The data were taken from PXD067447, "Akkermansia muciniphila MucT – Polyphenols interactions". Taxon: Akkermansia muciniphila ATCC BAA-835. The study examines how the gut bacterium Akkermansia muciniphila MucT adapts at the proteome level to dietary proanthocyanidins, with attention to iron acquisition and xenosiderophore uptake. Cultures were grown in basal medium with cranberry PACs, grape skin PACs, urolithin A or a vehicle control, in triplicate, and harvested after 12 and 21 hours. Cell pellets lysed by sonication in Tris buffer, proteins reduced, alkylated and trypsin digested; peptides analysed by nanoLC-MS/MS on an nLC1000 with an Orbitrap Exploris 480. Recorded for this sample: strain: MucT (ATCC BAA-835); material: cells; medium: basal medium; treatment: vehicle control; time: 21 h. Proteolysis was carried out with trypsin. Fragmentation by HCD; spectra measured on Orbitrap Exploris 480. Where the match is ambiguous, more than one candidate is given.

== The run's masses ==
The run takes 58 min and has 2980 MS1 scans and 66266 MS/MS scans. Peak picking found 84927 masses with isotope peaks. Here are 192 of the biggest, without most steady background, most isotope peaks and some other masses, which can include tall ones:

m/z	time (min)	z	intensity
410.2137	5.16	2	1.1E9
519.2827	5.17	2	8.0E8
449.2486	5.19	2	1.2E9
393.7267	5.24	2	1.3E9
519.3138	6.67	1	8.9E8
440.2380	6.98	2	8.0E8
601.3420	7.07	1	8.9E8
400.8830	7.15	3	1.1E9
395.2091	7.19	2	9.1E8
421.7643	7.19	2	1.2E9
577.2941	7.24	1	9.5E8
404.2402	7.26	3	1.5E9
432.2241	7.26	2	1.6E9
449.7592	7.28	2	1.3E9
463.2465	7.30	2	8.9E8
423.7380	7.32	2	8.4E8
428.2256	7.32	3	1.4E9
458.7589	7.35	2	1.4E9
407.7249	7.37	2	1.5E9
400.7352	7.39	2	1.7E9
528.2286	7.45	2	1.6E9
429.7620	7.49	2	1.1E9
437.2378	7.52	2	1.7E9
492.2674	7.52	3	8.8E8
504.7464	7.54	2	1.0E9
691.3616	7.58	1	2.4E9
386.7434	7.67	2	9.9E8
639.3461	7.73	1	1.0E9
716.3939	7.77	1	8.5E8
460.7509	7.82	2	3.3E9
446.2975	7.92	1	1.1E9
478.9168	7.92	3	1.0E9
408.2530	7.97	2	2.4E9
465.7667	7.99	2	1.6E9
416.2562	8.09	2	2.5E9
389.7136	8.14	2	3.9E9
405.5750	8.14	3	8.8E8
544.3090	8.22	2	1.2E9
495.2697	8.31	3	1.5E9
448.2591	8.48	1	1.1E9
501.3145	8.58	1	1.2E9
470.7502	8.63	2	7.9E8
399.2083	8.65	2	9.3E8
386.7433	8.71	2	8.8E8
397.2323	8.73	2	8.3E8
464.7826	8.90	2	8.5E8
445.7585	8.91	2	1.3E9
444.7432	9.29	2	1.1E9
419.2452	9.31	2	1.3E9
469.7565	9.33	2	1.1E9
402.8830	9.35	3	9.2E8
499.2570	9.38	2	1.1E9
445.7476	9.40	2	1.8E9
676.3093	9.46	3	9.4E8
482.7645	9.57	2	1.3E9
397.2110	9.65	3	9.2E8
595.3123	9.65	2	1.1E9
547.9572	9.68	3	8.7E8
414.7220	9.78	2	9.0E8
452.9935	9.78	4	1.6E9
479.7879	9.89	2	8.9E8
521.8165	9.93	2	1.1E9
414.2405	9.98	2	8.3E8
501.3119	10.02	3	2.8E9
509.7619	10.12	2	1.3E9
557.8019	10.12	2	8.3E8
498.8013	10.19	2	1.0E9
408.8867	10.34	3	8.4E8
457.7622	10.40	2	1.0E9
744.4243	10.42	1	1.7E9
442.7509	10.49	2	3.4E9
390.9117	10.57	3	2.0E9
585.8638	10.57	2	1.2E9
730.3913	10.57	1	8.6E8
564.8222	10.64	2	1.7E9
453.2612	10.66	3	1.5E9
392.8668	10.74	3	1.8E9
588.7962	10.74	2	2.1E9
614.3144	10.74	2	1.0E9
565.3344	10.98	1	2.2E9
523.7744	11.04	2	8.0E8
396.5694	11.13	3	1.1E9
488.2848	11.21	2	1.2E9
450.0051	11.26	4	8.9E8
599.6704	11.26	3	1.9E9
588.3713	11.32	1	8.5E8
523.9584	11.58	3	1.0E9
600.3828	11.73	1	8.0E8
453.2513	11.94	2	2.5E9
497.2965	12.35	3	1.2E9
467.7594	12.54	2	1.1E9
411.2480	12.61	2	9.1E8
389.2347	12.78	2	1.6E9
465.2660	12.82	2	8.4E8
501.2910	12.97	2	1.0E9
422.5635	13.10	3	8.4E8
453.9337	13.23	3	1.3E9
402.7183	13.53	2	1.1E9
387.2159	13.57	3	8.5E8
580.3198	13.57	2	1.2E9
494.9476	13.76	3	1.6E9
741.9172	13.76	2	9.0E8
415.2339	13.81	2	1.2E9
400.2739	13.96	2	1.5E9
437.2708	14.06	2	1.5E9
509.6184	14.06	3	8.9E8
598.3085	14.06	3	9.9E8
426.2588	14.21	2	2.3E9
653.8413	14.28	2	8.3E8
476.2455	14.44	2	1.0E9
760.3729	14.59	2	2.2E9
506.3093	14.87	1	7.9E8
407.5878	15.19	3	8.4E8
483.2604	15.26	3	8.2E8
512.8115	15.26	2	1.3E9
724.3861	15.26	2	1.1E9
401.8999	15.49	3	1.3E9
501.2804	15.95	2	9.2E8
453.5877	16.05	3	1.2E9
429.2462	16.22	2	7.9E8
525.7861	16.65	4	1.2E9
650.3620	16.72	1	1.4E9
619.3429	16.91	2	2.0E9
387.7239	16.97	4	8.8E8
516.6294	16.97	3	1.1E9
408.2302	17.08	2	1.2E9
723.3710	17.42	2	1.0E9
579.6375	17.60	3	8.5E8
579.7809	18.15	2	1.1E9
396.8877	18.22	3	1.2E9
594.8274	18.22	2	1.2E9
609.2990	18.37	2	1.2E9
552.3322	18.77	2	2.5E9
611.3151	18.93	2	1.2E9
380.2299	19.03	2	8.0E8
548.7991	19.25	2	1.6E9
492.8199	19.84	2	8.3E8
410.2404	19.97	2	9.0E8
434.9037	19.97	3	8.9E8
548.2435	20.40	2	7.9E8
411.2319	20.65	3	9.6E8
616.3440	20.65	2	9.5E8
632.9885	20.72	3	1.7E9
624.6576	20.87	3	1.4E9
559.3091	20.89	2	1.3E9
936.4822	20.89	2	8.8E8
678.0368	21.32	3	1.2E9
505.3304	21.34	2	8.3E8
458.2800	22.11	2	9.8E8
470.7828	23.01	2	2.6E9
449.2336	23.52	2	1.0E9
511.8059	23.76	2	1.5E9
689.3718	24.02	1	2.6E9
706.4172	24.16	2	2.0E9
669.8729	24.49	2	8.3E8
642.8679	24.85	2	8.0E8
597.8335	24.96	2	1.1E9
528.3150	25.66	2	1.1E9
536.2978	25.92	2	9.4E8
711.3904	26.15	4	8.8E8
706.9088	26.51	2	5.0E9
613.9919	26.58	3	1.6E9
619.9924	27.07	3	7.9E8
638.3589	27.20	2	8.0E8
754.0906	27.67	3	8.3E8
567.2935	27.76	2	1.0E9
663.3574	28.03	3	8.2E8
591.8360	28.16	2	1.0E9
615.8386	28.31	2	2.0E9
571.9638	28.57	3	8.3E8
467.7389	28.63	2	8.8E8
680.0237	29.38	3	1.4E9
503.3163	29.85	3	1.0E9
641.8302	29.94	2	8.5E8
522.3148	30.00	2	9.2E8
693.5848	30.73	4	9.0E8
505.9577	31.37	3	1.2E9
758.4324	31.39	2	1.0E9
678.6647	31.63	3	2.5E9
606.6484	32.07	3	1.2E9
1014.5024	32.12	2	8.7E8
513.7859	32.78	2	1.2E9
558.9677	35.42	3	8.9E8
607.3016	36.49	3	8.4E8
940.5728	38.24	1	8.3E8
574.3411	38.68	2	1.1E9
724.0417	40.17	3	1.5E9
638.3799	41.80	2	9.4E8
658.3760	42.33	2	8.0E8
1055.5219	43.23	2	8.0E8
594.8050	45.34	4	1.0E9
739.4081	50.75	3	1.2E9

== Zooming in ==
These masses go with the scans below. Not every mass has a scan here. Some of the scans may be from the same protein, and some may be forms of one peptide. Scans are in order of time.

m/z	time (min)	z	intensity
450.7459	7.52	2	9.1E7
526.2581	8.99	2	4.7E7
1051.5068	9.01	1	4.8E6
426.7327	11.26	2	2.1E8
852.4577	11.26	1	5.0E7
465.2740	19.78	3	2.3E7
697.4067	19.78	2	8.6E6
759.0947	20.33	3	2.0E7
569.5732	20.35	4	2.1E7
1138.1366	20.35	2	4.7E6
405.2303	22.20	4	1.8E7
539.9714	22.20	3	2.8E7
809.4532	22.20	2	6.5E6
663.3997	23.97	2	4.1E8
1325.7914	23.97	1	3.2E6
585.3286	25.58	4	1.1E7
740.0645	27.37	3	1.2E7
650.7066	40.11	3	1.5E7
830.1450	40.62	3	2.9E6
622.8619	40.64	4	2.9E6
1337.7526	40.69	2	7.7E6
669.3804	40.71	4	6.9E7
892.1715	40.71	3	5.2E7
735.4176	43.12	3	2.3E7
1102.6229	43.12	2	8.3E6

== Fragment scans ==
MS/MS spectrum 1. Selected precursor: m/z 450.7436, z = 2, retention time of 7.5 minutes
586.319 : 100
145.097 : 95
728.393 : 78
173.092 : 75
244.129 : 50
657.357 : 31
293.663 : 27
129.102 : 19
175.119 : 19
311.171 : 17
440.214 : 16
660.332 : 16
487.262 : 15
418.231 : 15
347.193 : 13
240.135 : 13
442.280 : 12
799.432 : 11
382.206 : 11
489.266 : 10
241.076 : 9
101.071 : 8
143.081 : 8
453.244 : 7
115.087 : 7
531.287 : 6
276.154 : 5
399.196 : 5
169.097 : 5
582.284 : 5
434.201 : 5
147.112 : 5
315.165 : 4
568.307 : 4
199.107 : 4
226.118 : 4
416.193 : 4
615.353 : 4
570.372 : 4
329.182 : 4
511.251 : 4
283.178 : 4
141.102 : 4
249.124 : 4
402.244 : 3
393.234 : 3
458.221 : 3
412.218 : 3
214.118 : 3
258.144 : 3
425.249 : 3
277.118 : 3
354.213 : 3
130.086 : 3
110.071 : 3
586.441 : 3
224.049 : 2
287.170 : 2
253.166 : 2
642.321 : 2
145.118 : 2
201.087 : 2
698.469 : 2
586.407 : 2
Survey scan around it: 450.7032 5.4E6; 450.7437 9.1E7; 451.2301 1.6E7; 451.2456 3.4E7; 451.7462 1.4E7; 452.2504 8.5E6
Peptide: TAAAPAAAEK
Confidence in the match: 99%
Source protein: Uncharacterized protein (Amuc_0126, B2ULS6)
Annotation:
115.09,int AA-28
129.10,y(1)-18
130.09,y(1)-17
141.10,int AP-28
143.08,int AA
145.10,a(2)
147.11,y(1)
169.10,int AP
173.09,b(2)
201.09,int AE
214.12,int AAA
226.12,b(3)-18
240.14,int AAP
244.13,b(3)
258.14,y(2)-18
276.15,y(2)
287.17,a(4)
293.66,y(6)^2
311.17,int AAAP
315.17,b(4)
329.18,y(7)^2
347.19,y(3)
412.22,b(5)
418.23,y(4)
440.21,int PAAAE
489.27,y(5)
568.31,y(6)-18
586.32,y(6)
657.36,y(7)
728.39,y(8)
799.43,y(9)

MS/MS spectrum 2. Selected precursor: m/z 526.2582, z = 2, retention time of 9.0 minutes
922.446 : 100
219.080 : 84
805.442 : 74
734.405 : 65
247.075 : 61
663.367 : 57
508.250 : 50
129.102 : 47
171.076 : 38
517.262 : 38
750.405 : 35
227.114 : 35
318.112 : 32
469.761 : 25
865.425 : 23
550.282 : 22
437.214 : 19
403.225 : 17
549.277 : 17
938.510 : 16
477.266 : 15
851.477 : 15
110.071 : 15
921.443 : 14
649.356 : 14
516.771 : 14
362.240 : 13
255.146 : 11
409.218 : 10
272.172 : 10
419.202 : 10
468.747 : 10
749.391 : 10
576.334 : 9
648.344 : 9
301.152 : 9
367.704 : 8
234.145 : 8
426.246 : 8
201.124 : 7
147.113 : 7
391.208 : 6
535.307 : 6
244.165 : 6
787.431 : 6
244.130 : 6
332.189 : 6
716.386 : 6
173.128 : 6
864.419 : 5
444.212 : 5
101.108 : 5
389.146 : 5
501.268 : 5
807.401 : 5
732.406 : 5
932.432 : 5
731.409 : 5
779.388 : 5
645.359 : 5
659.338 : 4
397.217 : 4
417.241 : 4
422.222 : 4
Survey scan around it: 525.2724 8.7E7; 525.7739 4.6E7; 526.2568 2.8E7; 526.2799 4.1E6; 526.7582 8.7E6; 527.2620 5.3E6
Peptide: DMAASVDKSK
Confidence in the match: 99%
Source protein: Uncharacterized protein (Amuc_0126, B2ULS6)
Annotation:
101.11,Imm-K
129.10,y(1)-18
147.11,y(1)
219.08,a(2)
234.15,y(2)
244.13,int DK
247.08,b(2)
318.11,b(3)
332.19,y(6)^2
362.24,y(3)
367.70,y(7)^2
389.15,b(4)
403.23,y(8)^2
468.75,y(9)^2
477.27,y(4)
576.33,y(5)
645.36,y(6)-18
663.37,y(6)
716.39,y(7)-18
734.41,y(7)
787.43,y(8)-18
805.44,y(8)
Another precursor seems to contribute: KGDTVYNPR (2+, m/z 525.28): y(2) 272.17, b(3) 301.15, b(5) 501.27, y(4) 549.28, y(5) 648.34, y(6) 749.39, y(7) 864.42, y(8) 921.44

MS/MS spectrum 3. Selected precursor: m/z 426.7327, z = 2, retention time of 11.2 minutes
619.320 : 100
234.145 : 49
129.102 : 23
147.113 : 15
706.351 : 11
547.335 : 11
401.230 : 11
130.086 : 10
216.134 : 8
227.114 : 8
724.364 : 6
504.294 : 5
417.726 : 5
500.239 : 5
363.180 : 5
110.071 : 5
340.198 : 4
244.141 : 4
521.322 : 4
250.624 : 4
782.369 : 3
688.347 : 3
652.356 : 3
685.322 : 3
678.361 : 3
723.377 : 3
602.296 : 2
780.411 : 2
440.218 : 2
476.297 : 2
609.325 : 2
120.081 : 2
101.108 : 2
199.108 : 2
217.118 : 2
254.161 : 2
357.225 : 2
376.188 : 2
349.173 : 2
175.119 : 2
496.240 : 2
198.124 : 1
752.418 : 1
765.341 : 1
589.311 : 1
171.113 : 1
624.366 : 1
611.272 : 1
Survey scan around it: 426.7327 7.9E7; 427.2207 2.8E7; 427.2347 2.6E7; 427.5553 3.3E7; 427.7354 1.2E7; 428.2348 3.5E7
Peptide: SRLFDSK
Confidence in the match: 99%
Source protein: Uncharacterized protein (Amuc_0126, B2ULS6)
Annotation:
101.11,Imm-K
120.08,Imm-F
129.10,y(1)-18
130.09,y(1)-17
147.11,y(1)
216.13,y(2)-18
217.12,y(2)-17
227.11,b(2)-17
234.15,y(2)
244.14,b(2)
340.20,b(3)-17
349.17,y(3)
357.23,b(3)
376.19,int LFD
417.73,precursor-18^2
476.30,a(4)
496.24,y(4)
504.29,b(4)
602.30,b(5)-17
609.33,y(5)
619.32,b(5)
678.36,a(6)
688.35,b(6)-18
706.35,b(6)
Another precursor seems to contribute: RPFPPGQHGMR (3+, m/z 427.22): y(1) 175.12, b(2) 254.16, y(3) 363.18, b(3) 401.23, y(4) 500.24, b(6) 652.36, y(6) 685.32, b(7) 780.41, y(7) 782.37

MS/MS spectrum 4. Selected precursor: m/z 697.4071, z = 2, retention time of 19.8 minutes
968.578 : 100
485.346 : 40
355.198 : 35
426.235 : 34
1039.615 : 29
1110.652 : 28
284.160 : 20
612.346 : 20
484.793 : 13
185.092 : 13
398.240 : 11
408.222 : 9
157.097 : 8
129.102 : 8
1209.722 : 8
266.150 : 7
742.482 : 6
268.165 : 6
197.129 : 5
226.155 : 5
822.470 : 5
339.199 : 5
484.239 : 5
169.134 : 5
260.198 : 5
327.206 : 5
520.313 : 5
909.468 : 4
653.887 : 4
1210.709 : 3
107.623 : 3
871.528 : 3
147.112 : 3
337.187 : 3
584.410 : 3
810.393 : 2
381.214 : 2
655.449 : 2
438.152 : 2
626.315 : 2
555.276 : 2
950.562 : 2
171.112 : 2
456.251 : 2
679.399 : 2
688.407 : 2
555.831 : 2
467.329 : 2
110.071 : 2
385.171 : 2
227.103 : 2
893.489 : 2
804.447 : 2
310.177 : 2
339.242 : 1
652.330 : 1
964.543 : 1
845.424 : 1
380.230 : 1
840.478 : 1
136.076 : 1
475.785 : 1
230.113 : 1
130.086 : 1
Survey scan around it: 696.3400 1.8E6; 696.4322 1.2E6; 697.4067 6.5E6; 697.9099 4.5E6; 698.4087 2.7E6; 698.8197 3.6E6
Peptide: SPVAAPESAVPKLK
Confidence in the match: 99%
Source protein: Uncharacterized protein (Amuc_0126, B2ULS6)
Annotation:
129.10,y(1)-18
130.09,y(1)-17
147.11,y(1)
157.10,a(2)
169.13,int PV-28
171.11,int VA
185.09,b(2)
197.13,int PV
226.16,int PK
227.10,int PE
260.20,y(2)
266.15,b(3)-18
268.17,int PVA
284.16,b(3)
327.21,a(4)
337.19,b(4)-18
339.24,int PKL
355.20,b(4)
385.17,int APES
398.24,a(5)
408.22,b(5)-18
426.24,b(5)
475.79,y(9)-18^2
484.24,int PESAV
484.79,y(9)^2
485.35,y(4)
520.31,y(10)^2
555.83,y(11)^2
584.41,y(5)
652.33,b(7)
653.89,y(13)^2
655.45,y(6)
688.41,precursor-18^2
742.48,y(7)
810.39,b(9)
871.53,y(8)
909.47,b(10)
950.56,y(9)-18
968.58,y(9)
1039.62,y(10)
1110.65,y(11)
1209.72,y(12)

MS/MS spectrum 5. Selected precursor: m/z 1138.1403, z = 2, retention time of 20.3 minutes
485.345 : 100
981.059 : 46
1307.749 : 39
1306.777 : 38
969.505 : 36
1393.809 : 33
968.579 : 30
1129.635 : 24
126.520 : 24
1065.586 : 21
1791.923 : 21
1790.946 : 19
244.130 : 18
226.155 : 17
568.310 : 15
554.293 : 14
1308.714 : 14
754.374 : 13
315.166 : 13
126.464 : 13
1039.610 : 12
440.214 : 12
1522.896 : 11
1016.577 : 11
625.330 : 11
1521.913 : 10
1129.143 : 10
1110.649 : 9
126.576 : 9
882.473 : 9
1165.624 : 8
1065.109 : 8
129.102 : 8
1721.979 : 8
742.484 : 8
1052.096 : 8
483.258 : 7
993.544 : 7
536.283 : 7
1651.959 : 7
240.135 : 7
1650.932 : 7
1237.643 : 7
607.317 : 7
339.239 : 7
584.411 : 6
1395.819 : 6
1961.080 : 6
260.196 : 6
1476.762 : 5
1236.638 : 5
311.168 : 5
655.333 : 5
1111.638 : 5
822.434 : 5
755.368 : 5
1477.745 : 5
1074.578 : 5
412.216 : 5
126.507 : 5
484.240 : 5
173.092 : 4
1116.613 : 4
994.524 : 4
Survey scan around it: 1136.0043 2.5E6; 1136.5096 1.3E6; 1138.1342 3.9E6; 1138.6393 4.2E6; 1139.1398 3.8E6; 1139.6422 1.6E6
Compared with scan 4, the neutral mass is about 881.47 Da heavier. Recurring here: scan 4's y(2), y(4), y(5), y(7), y(9), y(10) and y(11). Moved by the same mass: scan 4's b(3) to 1165.62 (b(13) here), b(10) to 1790.95 (b(20) here).
Peptide: TAAAPAAAEKSPVAAPESAVPKLK
Confidence in the match: 99%
Source protein: Uncharacterized protein (Amuc_0126, B2ULS6)
Annotation:
129.10,y(1)-18
173.09,b(2)
226.16,int PK
240.14,int AAP
244.13,b(3)
260.20,y(2)
315.17,b(4)
339.24,int PKL
412.22,b(5)
440.21,int PAAAE
483.26,b(6)
484.24,int PESAV
485.35,y(4)
536.28,b(7)-18
554.29,b(7)
568.31,int PAAAEK
584.41,y(5)
607.32,b(8)-18
625.33,b(8)
742.48,y(7)
754.37,b(9)
882.47,b(10)
968.58,y(9)
969.51,b(11)
981.06,y(20)^2
1016.58,y(21)^2
1039.61,y(10)
1052.10,y(22)^2
1110.65,y(11)
1129.14,precursor-18^2
1129.64,precursor-17^2
1165.62,b(13)
1306.78,y(13)
1393.81,y(14)
1521.91,y(15)
1650.93,y(16)
1721.98,y(17)
1790.95,b(20)

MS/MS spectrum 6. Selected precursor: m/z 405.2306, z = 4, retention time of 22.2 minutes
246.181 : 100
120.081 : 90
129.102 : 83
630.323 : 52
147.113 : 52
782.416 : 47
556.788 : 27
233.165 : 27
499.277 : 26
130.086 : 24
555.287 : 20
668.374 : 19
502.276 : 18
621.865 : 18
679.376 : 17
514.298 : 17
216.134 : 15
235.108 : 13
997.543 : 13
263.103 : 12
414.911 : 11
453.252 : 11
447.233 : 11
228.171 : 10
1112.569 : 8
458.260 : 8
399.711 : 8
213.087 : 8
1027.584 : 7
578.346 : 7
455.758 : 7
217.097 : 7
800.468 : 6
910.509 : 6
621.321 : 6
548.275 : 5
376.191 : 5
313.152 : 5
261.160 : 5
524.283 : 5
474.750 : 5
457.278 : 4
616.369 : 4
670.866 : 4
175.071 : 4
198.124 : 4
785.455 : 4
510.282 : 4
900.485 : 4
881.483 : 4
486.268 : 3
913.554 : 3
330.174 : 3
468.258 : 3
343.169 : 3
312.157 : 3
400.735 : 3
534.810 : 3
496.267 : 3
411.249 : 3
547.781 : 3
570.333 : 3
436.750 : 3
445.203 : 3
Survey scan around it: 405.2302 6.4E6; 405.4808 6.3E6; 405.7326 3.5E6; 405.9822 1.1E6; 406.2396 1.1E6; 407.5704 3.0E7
Peptide: LFDSKNLSRVPDVK
Confidence in the match: 99%
Source protein: Uncharacterized protein (Amuc_0126, B2ULS6)
Annotation:
120.08,Imm-F
129.10,y(1)-18
130.09,y(1)-17
147.11,y(1)
198.12,int SK-18
213.09,int PD
216.13,int SK
228.17,y(2)-18
233.17,a(2)
235.11,int FD-28
246.18,y(2)
261.16,b(2)
263.10,int FD
312.16,int VPD
376.19,b(3)
400.74,y(7)^2
414.91,y(11)^3
445.20,b(4)-18
453.25,y(12)^3
457.28,y(8)^2
458.26,y(4)
468.26,int RVPD
502.28,y(13)^3
514.30,y(9)^2
578.35,y(10)^2
621.87,y(11)^2
670.87,y(12)-17^2
679.38,y(12)^2
800.47,y(7)
913.55,y(8)
1027.58,y(9)

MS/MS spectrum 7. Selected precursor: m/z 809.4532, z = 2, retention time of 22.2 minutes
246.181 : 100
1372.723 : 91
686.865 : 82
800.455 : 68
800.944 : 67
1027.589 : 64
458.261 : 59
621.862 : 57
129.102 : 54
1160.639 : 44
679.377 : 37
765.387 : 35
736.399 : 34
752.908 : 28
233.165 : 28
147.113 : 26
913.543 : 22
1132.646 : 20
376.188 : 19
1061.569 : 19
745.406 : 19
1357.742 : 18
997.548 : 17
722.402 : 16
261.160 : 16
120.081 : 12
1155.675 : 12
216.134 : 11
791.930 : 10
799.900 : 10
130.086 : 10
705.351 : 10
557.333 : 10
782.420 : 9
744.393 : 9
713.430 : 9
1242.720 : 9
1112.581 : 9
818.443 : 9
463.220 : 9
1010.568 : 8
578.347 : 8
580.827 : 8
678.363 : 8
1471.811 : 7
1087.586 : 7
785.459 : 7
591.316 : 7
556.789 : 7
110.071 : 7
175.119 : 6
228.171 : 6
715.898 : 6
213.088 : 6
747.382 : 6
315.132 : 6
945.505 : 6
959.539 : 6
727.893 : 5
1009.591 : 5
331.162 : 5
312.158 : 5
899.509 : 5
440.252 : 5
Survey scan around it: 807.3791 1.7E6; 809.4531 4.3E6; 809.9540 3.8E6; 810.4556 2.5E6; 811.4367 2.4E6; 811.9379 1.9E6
The same neutral mass as scan 6, in a different charge state and at about the same time. The peaks in common include scan 6's y(2), y(4), y(7), y(8), y(9), y(10)^2, y(11)^2 and y(12)^2.
Peptide: LFDSKNLSRVPDVK
Confidence in the match: 99%
Source protein: Uncharacterized protein (Amuc_0126, B2ULS6)
Annotation:
120.08,Imm-F
129.10,y(1)-18
130.09,y(1)-17
147.11,y(1)
213.09,int PD
216.13,int SK
228.17,y(2)-18
233.17,a(2)
246.18,y(2)
261.16,b(2)
312.16,int VPD
331.16,int DSK
376.19,b(3)
440.25,y(4)-18
458.26,y(4)
463.22,b(4)
557.33,y(5)
578.35,y(10)^2
580.83,b(10)^2
591.32,b(5)
621.86,y(11)^2
679.38,y(12)^2
686.87,b(12)^2
705.35,b(6)
713.43,y(6)
727.89,b(13)-17^2
736.40,b(13)^2
744.39,y(13)-17^2
752.91,y(13)^2
800.46,y(7)
800.94,precursor-17^2
818.44,b(7)
913.54,y(8)
1009.59,y(9)-18
1010.57,y(9)-17
1027.59,y(9)
1061.57,b(9)
1132.65,a(10)
1155.68,y(10)
1160.64,b(10)
1242.72,y(11)
1357.74,y(12)
1372.72,b(12)
1471.81,b(13)

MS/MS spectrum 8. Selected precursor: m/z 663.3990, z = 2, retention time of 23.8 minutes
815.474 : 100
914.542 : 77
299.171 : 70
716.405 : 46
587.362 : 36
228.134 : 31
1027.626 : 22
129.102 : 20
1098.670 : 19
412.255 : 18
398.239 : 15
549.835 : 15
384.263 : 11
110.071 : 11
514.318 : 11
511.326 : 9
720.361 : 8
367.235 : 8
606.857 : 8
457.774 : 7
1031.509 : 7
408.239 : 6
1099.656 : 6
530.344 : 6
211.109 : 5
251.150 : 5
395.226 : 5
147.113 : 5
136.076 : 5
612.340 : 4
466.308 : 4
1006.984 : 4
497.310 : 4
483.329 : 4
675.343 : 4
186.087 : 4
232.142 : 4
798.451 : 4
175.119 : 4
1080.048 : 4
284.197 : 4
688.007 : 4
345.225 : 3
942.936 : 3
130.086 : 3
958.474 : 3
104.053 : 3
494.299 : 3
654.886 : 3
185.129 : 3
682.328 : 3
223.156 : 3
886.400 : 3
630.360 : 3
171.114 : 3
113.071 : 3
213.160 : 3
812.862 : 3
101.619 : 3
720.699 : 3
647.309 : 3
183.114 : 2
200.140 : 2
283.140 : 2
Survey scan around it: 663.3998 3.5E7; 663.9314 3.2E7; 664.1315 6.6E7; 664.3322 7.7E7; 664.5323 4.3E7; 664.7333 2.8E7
Peptide: LNALVVEGGKLGR
Confidence in the match: 99%
Source protein: Uncharacterized protein (Amuc_0126, B2ULS6)
Annotation:
171.11,int LG
175.12,y(1)
185.13,int AL
186.09,int NA
200.14,a(2)
211.11,b(2)-17
213.16,int LV
228.13,b(2)
232.14,y(2)
284.20,int ALV
299.17,b(3)
345.23,y(3)
384.26,a(4)
395.23,b(4)-17
398.24,int NALV
408.24,y(8)^2
412.26,b(4)
457.77,y(9)^2
483.33,a(5)
494.30,b(5)-17
511.33,b(5)
514.32,y(10)^2
530.34,y(5)
549.84,y(11)^2
587.36,y(6)
606.86,y(12)^2
654.89,precursor-17^2
716.41,y(7)
798.45,y(8)-17
815.47,y(8)
914.54,y(9)
1027.63,y(10)
1098.67,y(11)

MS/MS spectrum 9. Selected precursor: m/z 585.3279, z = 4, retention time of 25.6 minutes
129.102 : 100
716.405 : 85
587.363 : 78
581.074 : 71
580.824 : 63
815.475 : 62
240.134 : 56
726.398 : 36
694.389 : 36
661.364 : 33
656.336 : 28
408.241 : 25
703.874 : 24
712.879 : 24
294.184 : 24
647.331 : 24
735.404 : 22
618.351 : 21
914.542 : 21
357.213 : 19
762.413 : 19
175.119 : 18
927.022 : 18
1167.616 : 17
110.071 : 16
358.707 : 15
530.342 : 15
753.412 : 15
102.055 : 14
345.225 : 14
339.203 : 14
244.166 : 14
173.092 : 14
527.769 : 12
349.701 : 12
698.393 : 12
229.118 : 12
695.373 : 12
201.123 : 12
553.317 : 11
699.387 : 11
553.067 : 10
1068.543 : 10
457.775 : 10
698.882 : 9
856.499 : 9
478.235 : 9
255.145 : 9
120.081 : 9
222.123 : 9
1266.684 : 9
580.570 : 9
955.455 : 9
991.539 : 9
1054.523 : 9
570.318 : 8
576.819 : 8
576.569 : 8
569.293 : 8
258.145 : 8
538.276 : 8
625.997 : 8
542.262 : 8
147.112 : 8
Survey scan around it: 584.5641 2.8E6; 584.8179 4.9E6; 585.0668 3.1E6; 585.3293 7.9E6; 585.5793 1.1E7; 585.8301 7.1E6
Against scan 8, this peptide measures about 1012.50 Da heavier. The peaks in common include that scan's y(3), y(5), y(6), y(7), y(8), y(8)^2, y(9) and y(9)^2.
Peptide: EKVEGENARLNALVVEGGKLGR
Confidence in the match: 99%
Source protein: Uncharacterized protein (Amuc_0126, B2ULS6)
Annotation:
102.06,a(1)
175.12,y(1)
201.12,int VE-28
229.12,int VE
240.13,b(2)-18
258.15,b(2)
294.18,y(6)^2
339.20,b(3)-18
345.23,y(3)
349.70,y(7)-18^2
357.21,b(3)
358.71,y(7)^2
408.24,y(8)^2
457.78,y(9)^2
530.34,y(5)
553.07,y(21)^4
553.32,y(21)^4+i
580.82,precursor-18^4
581.07,precursor-17^4
587.36,y(6)
618.35,y(18)^3
647.33,b(12)-18^2
656.34,b(12)^2
661.36,y(19)^3
694.39,y(20)^3
698.39,y(7)-18
703.87,b(13)-18^2
712.88,b(13)^2
716.41,y(7)
753.41,b(14)-18^2
762.41,b(14)^2
815.48,y(8)
914.54,y(9)
927.02,y(18)^2
991.54,y(19)^2

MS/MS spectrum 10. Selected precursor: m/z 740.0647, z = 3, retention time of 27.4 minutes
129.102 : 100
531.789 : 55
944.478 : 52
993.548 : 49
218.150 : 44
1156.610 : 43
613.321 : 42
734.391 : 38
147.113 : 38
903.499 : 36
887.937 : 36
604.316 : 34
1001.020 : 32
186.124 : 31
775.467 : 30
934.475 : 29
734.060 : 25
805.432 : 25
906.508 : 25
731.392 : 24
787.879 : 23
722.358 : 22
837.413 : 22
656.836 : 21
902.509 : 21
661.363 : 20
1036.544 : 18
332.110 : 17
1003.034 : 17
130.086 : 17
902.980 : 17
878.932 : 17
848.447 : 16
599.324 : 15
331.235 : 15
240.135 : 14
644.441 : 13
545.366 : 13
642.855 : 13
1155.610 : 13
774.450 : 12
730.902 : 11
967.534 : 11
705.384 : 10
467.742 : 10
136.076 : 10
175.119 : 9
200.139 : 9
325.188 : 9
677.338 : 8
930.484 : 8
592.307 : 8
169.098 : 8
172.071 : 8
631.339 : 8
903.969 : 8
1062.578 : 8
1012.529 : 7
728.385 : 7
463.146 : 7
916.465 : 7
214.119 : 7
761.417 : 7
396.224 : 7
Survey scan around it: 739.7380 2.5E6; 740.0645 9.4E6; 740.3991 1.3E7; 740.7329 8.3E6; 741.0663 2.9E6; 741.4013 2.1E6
Peptide: NVGRYSKEKYSMMVTLLAK
Confidence in the match: 99%
Source protein: Uncharacterized protein (Amuc_0126, B2ULS6)
Annotation:
129.10,y(1)-18
130.09,y(1)-17
136.08,Imm-Y
147.11,y(1)
186.12,a(2)
200.14,y(2)-18
214.12,b(2)
218.15,y(2)
331.24,y(3)
467.74,b(8)^2
531.79,b(9)^2
545.37,y(5)
604.32,b(10)-18^2
613.32,b(10)^2
642.86,y(11)^2
644.44,y(6)
656.84,b(11)^2
677.34,b(6)
722.36,b(12)^2
734.06,precursor-18^3
734.39,precursor-17^3
787.88,b(13)^2
805.43,b(7)
837.41,b(14)^2
878.93,b(15)-18^2
887.94,b(15)^2
906.51,y(8)
916.47,b(8)-18
934.48,b(8)
944.48,b(16)^2
993.55,y(9)
1001.02,b(17)^2
1003.03,y(17)^2
1036.54,b(18)^2
1062.58,b(9)
1156.61,y(10)

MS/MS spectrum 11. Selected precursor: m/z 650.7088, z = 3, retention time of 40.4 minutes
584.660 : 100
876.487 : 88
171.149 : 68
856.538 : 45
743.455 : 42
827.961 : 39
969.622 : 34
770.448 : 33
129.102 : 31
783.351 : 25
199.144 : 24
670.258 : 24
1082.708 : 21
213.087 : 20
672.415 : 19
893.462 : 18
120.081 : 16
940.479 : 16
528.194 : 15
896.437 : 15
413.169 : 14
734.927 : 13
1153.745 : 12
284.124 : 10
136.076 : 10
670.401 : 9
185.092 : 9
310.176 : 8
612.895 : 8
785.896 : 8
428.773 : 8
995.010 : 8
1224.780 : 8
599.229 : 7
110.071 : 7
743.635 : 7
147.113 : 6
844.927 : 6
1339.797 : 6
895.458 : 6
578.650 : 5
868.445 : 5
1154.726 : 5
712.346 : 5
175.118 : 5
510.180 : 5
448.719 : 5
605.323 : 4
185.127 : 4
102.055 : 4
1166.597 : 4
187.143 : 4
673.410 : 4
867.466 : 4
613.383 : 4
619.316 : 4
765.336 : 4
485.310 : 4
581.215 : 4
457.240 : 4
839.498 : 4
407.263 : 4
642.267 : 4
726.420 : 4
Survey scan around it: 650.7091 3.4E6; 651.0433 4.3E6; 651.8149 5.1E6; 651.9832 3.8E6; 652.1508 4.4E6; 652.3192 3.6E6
Peptide: VVPDAEDAALLLANVRGVK
Confidence in the match: 99%
Source protein: Uncharacterized protein (Amuc_0126, B2ULS6)
Annotation:
102.06,Imm-E
129.10,y(1)-18
147.11,y(1)
171.15,a(2)
185.09,int PD-28
185.13,int AL
199.14,b(2)
213.09,int PD
284.12,int PDA
413.17,int PDAE
428.77,y(8)^2
485.31,y(9)^2
528.19,int PDAED
584.66,y(17)^3
599.23,int PDAEDA
612.90,y(12)^2
670.40,y(13)^2
672.42,y(6)
726.42,y(7)-17
734.93,y(14)^2
743.46,y(7)
770.45,y(15)^2
827.96,y(16)^2
856.54,y(8)
876.49,y(17)^2
969.62,y(9)
1082.71,y(10)
1153.75,y(11)
1224.78,y(12)
1339.80,y(13)

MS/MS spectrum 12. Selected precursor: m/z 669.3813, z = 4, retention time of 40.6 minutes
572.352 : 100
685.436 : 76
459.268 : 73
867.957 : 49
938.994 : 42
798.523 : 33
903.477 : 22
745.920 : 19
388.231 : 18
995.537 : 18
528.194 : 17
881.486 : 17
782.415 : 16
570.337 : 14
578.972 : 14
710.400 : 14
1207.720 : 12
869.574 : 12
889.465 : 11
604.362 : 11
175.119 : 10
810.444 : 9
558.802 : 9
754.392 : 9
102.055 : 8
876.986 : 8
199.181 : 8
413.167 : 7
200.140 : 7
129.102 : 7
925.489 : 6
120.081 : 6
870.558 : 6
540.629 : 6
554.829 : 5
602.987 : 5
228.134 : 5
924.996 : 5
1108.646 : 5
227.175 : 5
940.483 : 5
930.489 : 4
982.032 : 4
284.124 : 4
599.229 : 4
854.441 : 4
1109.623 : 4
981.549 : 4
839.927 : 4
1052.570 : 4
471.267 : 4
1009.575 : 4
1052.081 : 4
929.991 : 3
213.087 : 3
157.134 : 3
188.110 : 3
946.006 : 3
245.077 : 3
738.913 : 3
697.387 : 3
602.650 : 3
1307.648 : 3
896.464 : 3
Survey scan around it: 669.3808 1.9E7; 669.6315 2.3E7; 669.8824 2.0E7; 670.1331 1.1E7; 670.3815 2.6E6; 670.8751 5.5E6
Peptide: NLSRVPDVKVVPDAEDAALLLANVR
Confidence in the match: 99%
Source protein: Uncharacterized protein (Amuc_0126, B2ULS6)
Annotation:
102.06,Imm-E
175.12,y(1)
199.18,int LL-28
200.14,a(2)
213.09,int PD
227.18,int LL
228.13,b(2)
245.08,int ED
284.12,int PDA
388.23,y(3)
413.17,int PDAE
459.27,y(4)
471.27,b(4)
528.19,int PDAED
540.63,b(15)^3
554.83,b(10)^2
570.34,b(5)
572.35,y(5)
578.97,b(16)^3
599.23,int PDAEDA
602.65,b(17)^3
602.99,b(17)^3+i
604.36,b(11)^2
685.44,y(6)
710.40,b(13)^2
745.92,b(14)^2
782.42,b(7)
798.52,y(7)
810.44,b(15)^2
867.96,b(16)^2
881.49,b(8)
903.48,b(17)^2
929.99,b(18)-18^2
930.49,b(18)-17^2
938.99,b(18)^2
995.54,b(19)^2
1009.58,b(9)
1052.08,b(20)^2
1108.65,b(10)
1207.72,b(11)

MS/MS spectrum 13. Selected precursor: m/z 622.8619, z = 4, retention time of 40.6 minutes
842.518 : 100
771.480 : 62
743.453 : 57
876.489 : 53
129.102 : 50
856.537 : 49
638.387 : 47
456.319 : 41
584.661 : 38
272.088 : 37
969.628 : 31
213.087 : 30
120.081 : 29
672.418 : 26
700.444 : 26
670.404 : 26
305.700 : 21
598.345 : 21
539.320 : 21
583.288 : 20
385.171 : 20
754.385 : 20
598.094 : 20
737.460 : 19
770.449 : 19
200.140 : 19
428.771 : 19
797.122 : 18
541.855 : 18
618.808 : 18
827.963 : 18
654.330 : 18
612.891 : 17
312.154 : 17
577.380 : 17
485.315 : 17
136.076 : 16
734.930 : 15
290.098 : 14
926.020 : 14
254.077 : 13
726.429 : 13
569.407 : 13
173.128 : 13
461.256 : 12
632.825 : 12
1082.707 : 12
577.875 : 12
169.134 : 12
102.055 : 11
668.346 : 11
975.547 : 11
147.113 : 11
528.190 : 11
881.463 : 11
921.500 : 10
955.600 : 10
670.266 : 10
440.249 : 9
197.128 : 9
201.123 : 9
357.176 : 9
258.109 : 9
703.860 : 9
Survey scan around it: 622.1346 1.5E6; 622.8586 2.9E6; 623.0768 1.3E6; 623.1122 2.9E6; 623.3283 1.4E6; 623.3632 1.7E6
Against scan 11, the neutral mass is about 538.31 Da heavier. Shared peaks include scan 11's y(10), y(12)^2, y(13)^2, y(14)^2, y(15)^2, y(16)^2, y(17)^2 and y(17)^3. Shifted by that mass: that scan's b(2) to 737.46 (b(7) here).
Peptide: VPDVKVVPDAEDAALLLANVRGVK
Confidence in the match: 99%
Source protein: Uncharacterized protein (Amuc_0126, B2ULS6)
Annotation:
102.06,Imm-E
129.10,y(1)-18
147.11,y(1)
169.13,a(2)
197.13,b(2)
213.09,int PD
258.11,int DAA
312.15,b(3)
428.77,y(8)^2
440.25,int PDVK
485.32,y(9)^2
539.32,b(5)
541.86,y(10)^2
577.38,y(11)^2
584.66,y(17)^3
598.09,y(23)^4
598.35,y(23)^4+i
612.89,y(12)^2
632.83,b(12)^2
638.39,b(6)
668.35,b(13)^2
670.40,y(13)^2
672.42,y(6)
703.86,b(14)^2
726.43,y(21)^3
734.93,y(14)^2
737.46,b(7)
743.45,y(7)
770.45,y(15)^2
797.12,y(23)^3
827.96,y(16)^2
856.54,y(8)
876.49,y(17)^2
926.02,y(18)^2
969.63,y(9)
975.55,y(19)^2
1082.71,y(10)
Another precursor seems to contribute: DSSIAAMLPVLK (2+, m/z 622.85): b(3) 290.10, y(4) 456.32, y(5) 569.41, y(6) 700.44, y(7) 771.48, y(8) 842.52, y(9) 955.60

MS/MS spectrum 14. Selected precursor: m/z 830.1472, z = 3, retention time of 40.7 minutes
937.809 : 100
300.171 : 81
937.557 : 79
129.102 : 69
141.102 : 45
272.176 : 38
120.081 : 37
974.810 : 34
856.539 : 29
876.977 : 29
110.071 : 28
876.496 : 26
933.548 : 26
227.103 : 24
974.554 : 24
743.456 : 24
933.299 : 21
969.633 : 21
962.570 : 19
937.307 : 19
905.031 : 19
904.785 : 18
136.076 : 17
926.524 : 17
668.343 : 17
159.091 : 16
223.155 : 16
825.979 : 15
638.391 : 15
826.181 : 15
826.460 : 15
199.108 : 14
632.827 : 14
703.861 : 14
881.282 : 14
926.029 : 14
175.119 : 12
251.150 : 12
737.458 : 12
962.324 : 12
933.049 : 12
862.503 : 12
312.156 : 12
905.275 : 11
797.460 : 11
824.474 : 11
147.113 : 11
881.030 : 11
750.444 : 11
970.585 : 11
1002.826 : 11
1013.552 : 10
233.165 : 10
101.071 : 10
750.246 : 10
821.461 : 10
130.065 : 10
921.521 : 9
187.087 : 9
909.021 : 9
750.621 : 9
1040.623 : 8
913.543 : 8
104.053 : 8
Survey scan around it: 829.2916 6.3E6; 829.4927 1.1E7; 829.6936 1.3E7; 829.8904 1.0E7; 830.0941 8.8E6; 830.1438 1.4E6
Same neutral mass as scan 13, at another charge and at about the same time. The peaks in common include scan 13's b(13)^2, b(14)^2, y(1), y(7), y(8), y(9), y(17)^2 and y(18)^2.
Peptide: VPDVKVVPDAEDAALLLANVRGVK
Confidence in the match: 90%
Source protein: Uncharacterized protein (Amuc_0126, B2ULS6)
Annotation:
129.10,y(1)-18
147.11,y(1)
312.16,b(3)
632.83,b(12)^2
638.39,b(6)
668.34,b(13)^2
703.86,b(14)^2
737.46,b(7)
743.46,y(7)
824.47,precursor-17^3
856.54,y(8)
876.50,y(17)^2
909.02,b(18)^2
926.03,y(18)^2
926.52,y(18)^2+i
969.63,y(9)

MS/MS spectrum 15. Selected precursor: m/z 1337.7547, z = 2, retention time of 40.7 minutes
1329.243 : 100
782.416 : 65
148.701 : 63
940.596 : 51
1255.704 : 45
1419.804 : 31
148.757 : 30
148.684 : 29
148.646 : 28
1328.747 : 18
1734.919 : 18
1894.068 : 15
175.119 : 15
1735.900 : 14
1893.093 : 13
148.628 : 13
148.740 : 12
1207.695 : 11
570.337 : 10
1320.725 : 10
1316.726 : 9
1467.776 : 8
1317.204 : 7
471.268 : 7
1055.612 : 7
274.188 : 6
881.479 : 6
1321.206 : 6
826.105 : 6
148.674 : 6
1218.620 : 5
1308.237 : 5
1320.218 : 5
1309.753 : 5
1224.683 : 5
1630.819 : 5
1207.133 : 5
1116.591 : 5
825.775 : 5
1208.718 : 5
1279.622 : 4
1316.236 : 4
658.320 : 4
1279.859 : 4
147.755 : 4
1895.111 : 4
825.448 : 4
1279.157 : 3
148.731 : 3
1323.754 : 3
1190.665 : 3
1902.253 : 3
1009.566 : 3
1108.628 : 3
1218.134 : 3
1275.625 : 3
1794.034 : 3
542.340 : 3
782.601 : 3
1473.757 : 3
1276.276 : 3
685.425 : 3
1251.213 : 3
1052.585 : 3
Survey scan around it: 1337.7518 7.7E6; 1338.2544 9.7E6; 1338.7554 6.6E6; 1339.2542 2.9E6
Same neutral mass as scan 12, in a different charge state and at about the same time. Shared peaks include that scan's b(5), b(7), b(8), b(9), b(10), b(11), y(1) and y(6).
Peptide: NLSRVPDVKVVPDAEDAALLLANVR
Confidence in the match: 99%
Source protein: Uncharacterized protein (Amuc_0126, B2ULS6)
Annotation:
175.12,y(1)
274.19,y(2)
471.27,b(4)
542.34,a(5)
570.34,b(5)
685.43,y(6)
782.42,b(7)
881.48,b(8)
940.60,y(9)
1009.57,b(9)
1055.61,y(10)
1108.63,b(10)
1207.70,b(11)
1255.70,y(12)
1328.75,precursor-18^2
1329.24,precursor-17^2
1419.80,b(13)
1467.78,y(14)
1734.92,b(16)
1794.03,y(17)
1893.09,y(18)

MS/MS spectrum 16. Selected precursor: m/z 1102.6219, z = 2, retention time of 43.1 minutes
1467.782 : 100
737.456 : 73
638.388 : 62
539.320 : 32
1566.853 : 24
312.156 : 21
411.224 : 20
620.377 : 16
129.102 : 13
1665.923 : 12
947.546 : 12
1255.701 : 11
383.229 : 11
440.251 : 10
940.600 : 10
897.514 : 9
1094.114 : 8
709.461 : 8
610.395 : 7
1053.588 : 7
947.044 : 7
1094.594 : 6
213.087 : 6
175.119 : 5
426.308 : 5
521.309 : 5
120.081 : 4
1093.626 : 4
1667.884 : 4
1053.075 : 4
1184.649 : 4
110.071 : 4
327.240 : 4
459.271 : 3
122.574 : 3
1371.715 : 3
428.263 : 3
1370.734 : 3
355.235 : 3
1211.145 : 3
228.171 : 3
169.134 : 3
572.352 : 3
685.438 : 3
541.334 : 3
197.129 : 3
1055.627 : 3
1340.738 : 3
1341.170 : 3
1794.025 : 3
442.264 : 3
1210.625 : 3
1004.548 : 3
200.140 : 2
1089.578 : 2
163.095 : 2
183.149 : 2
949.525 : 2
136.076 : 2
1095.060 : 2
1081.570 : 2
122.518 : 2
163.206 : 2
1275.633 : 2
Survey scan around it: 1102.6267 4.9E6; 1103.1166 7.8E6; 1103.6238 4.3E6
Relative to scan 13, this peptide measures about 284.19 Da lighter. Shared peaks include scan 13's b(2), b(3), b(5), b(6) and b(7). Shifted by that mass: scan 13's y(7) to 459.27 (y(4) here), y(8) to 572.35 (y(5) here), y(9) to 685.44 (y(6) here).
Peptide: VPDVKVVPDAEDAALLLANVR
Confidence in the match: 99%
Source protein: Uncharacterized protein (Amuc_0126, B2ULS6)
Annotation:
169.13,a(2)
175.12,y(1)
197.13,b(2)
213.09,int PD
228.17,int VK
312.16,b(3)
327.24,int VKV
383.23,a(4)
411.22,b(4)
426.31,int VKVV
440.25,int PDVK
442.26,int DVKV
459.27,y(4)
521.31,b(5)-18
539.32,b(5)
572.35,y(5)
610.40,a(6)
620.38,b(6)-18
638.39,b(6)
685.44,y(6)
709.46,a(7)
737.46,b(7)
897.51,y(17)^2
940.60,y(9)
947.04,y(18)^2
947.55,y(18)^2+i
949.53,b(9)
1004.55,y(19)^2
1053.08,y(20)^2
1055.63,y(10)
1093.63,precursor-18^2
1094.11,precursor-17^2
1184.65,y(11)
1255.70,y(12)
1370.73,y(13)
1467.78,y(14)
1566.85,y(15)
1665.92,y(16)
1794.03,y(17)

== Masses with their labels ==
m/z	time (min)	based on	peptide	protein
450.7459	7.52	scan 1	TAAAPAAAEK	Uncharacterized protein (B2ULS6)
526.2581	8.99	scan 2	DMAASVDKSK	Uncharacterized protein (B2ULS6)
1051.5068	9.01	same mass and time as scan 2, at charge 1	DMAASVDKSK	Uncharacterized protein (B2ULS6)
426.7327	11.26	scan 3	SRLFDSK	Uncharacterized protein (B2ULS6)
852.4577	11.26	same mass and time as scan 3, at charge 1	SRLFDSK	Uncharacterized protein (B2ULS6)
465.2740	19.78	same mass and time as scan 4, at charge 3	SPVAAPESAVPKLK	Uncharacterized protein (B2ULS6)
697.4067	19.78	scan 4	SPVAAPESAVPKLK	Uncharacterized protein (B2ULS6)
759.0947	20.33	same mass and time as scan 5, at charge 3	TAAAPAAAEKSPVAAPESAVPKLK	Uncharacterized protein (B2ULS6)
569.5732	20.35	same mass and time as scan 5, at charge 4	TAAAPAAAEKSPVAAPESAVPKLK	Uncharacterized protein (B2ULS6)
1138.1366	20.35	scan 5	TAAAPAAAEKSPVAAPESAVPKLK	Uncharacterized protein (B2ULS6)
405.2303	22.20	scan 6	LFDSKNLSRVPDVK	Uncharacterized protein (B2ULS6)
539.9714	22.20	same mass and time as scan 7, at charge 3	LFDSKNLSRVPDVK	Uncharacterized protein (B2ULS6)
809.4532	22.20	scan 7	LFDSKNLSRVPDVK	Uncharacterized protein (B2ULS6)
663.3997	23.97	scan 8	LNALVVEGGKLGR	Uncharacterized protein (B2ULS6)
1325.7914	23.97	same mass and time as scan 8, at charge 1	LNALVVEGGKLGR	Uncharacterized protein (B2ULS6)
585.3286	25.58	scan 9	EKVEGENARLNALVVEGGKLGR	Uncharacterized protein (B2ULS6)
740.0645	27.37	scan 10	NVGRYSKEKYSMMVTLLAK	Uncharacterized protein (B2ULS6)
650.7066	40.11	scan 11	VVPDAEDAALLLANVRGVK	Uncharacterized protein (B2ULS6)
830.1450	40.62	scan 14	VPDVKVVPDAEDAALLLANVRGVK	Uncharacterized protein (B2ULS6)
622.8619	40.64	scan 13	VPDVKVVPDAEDAALLLANVRGVK	Uncharacterized protein (B2ULS6)
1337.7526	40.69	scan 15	NLSRVPDVKVVPDAEDAALLLANVR	Uncharacterized protein (B2ULS6)
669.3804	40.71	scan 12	NLSRVPDVKVVPDAEDAALLLANVR	Uncharacterized protein (B2ULS6)
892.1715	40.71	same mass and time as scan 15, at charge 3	NLSRVPDVKVVPDAEDAALLLANVR	Uncharacterized protein (B2ULS6)
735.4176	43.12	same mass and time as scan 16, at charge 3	VPDVKVVPDAEDAALLLANVR	Uncharacterized protein (B2ULS6)
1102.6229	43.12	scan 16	VPDVKVVPDAEDAALLLANVR	Uncharacterized protein (B2ULS6)

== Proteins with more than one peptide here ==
- Scans 1, 2, 3, 4, 5, 6, 7, 8, 9, 10, 11, 12, 13, 14, 15 and 16: 13 peptides of Uncharacterized protein (Amuc_0126, B2ULS6). These scans cover residues 219-242, 295-304, 336-392 and 426-444 of its 769 residues.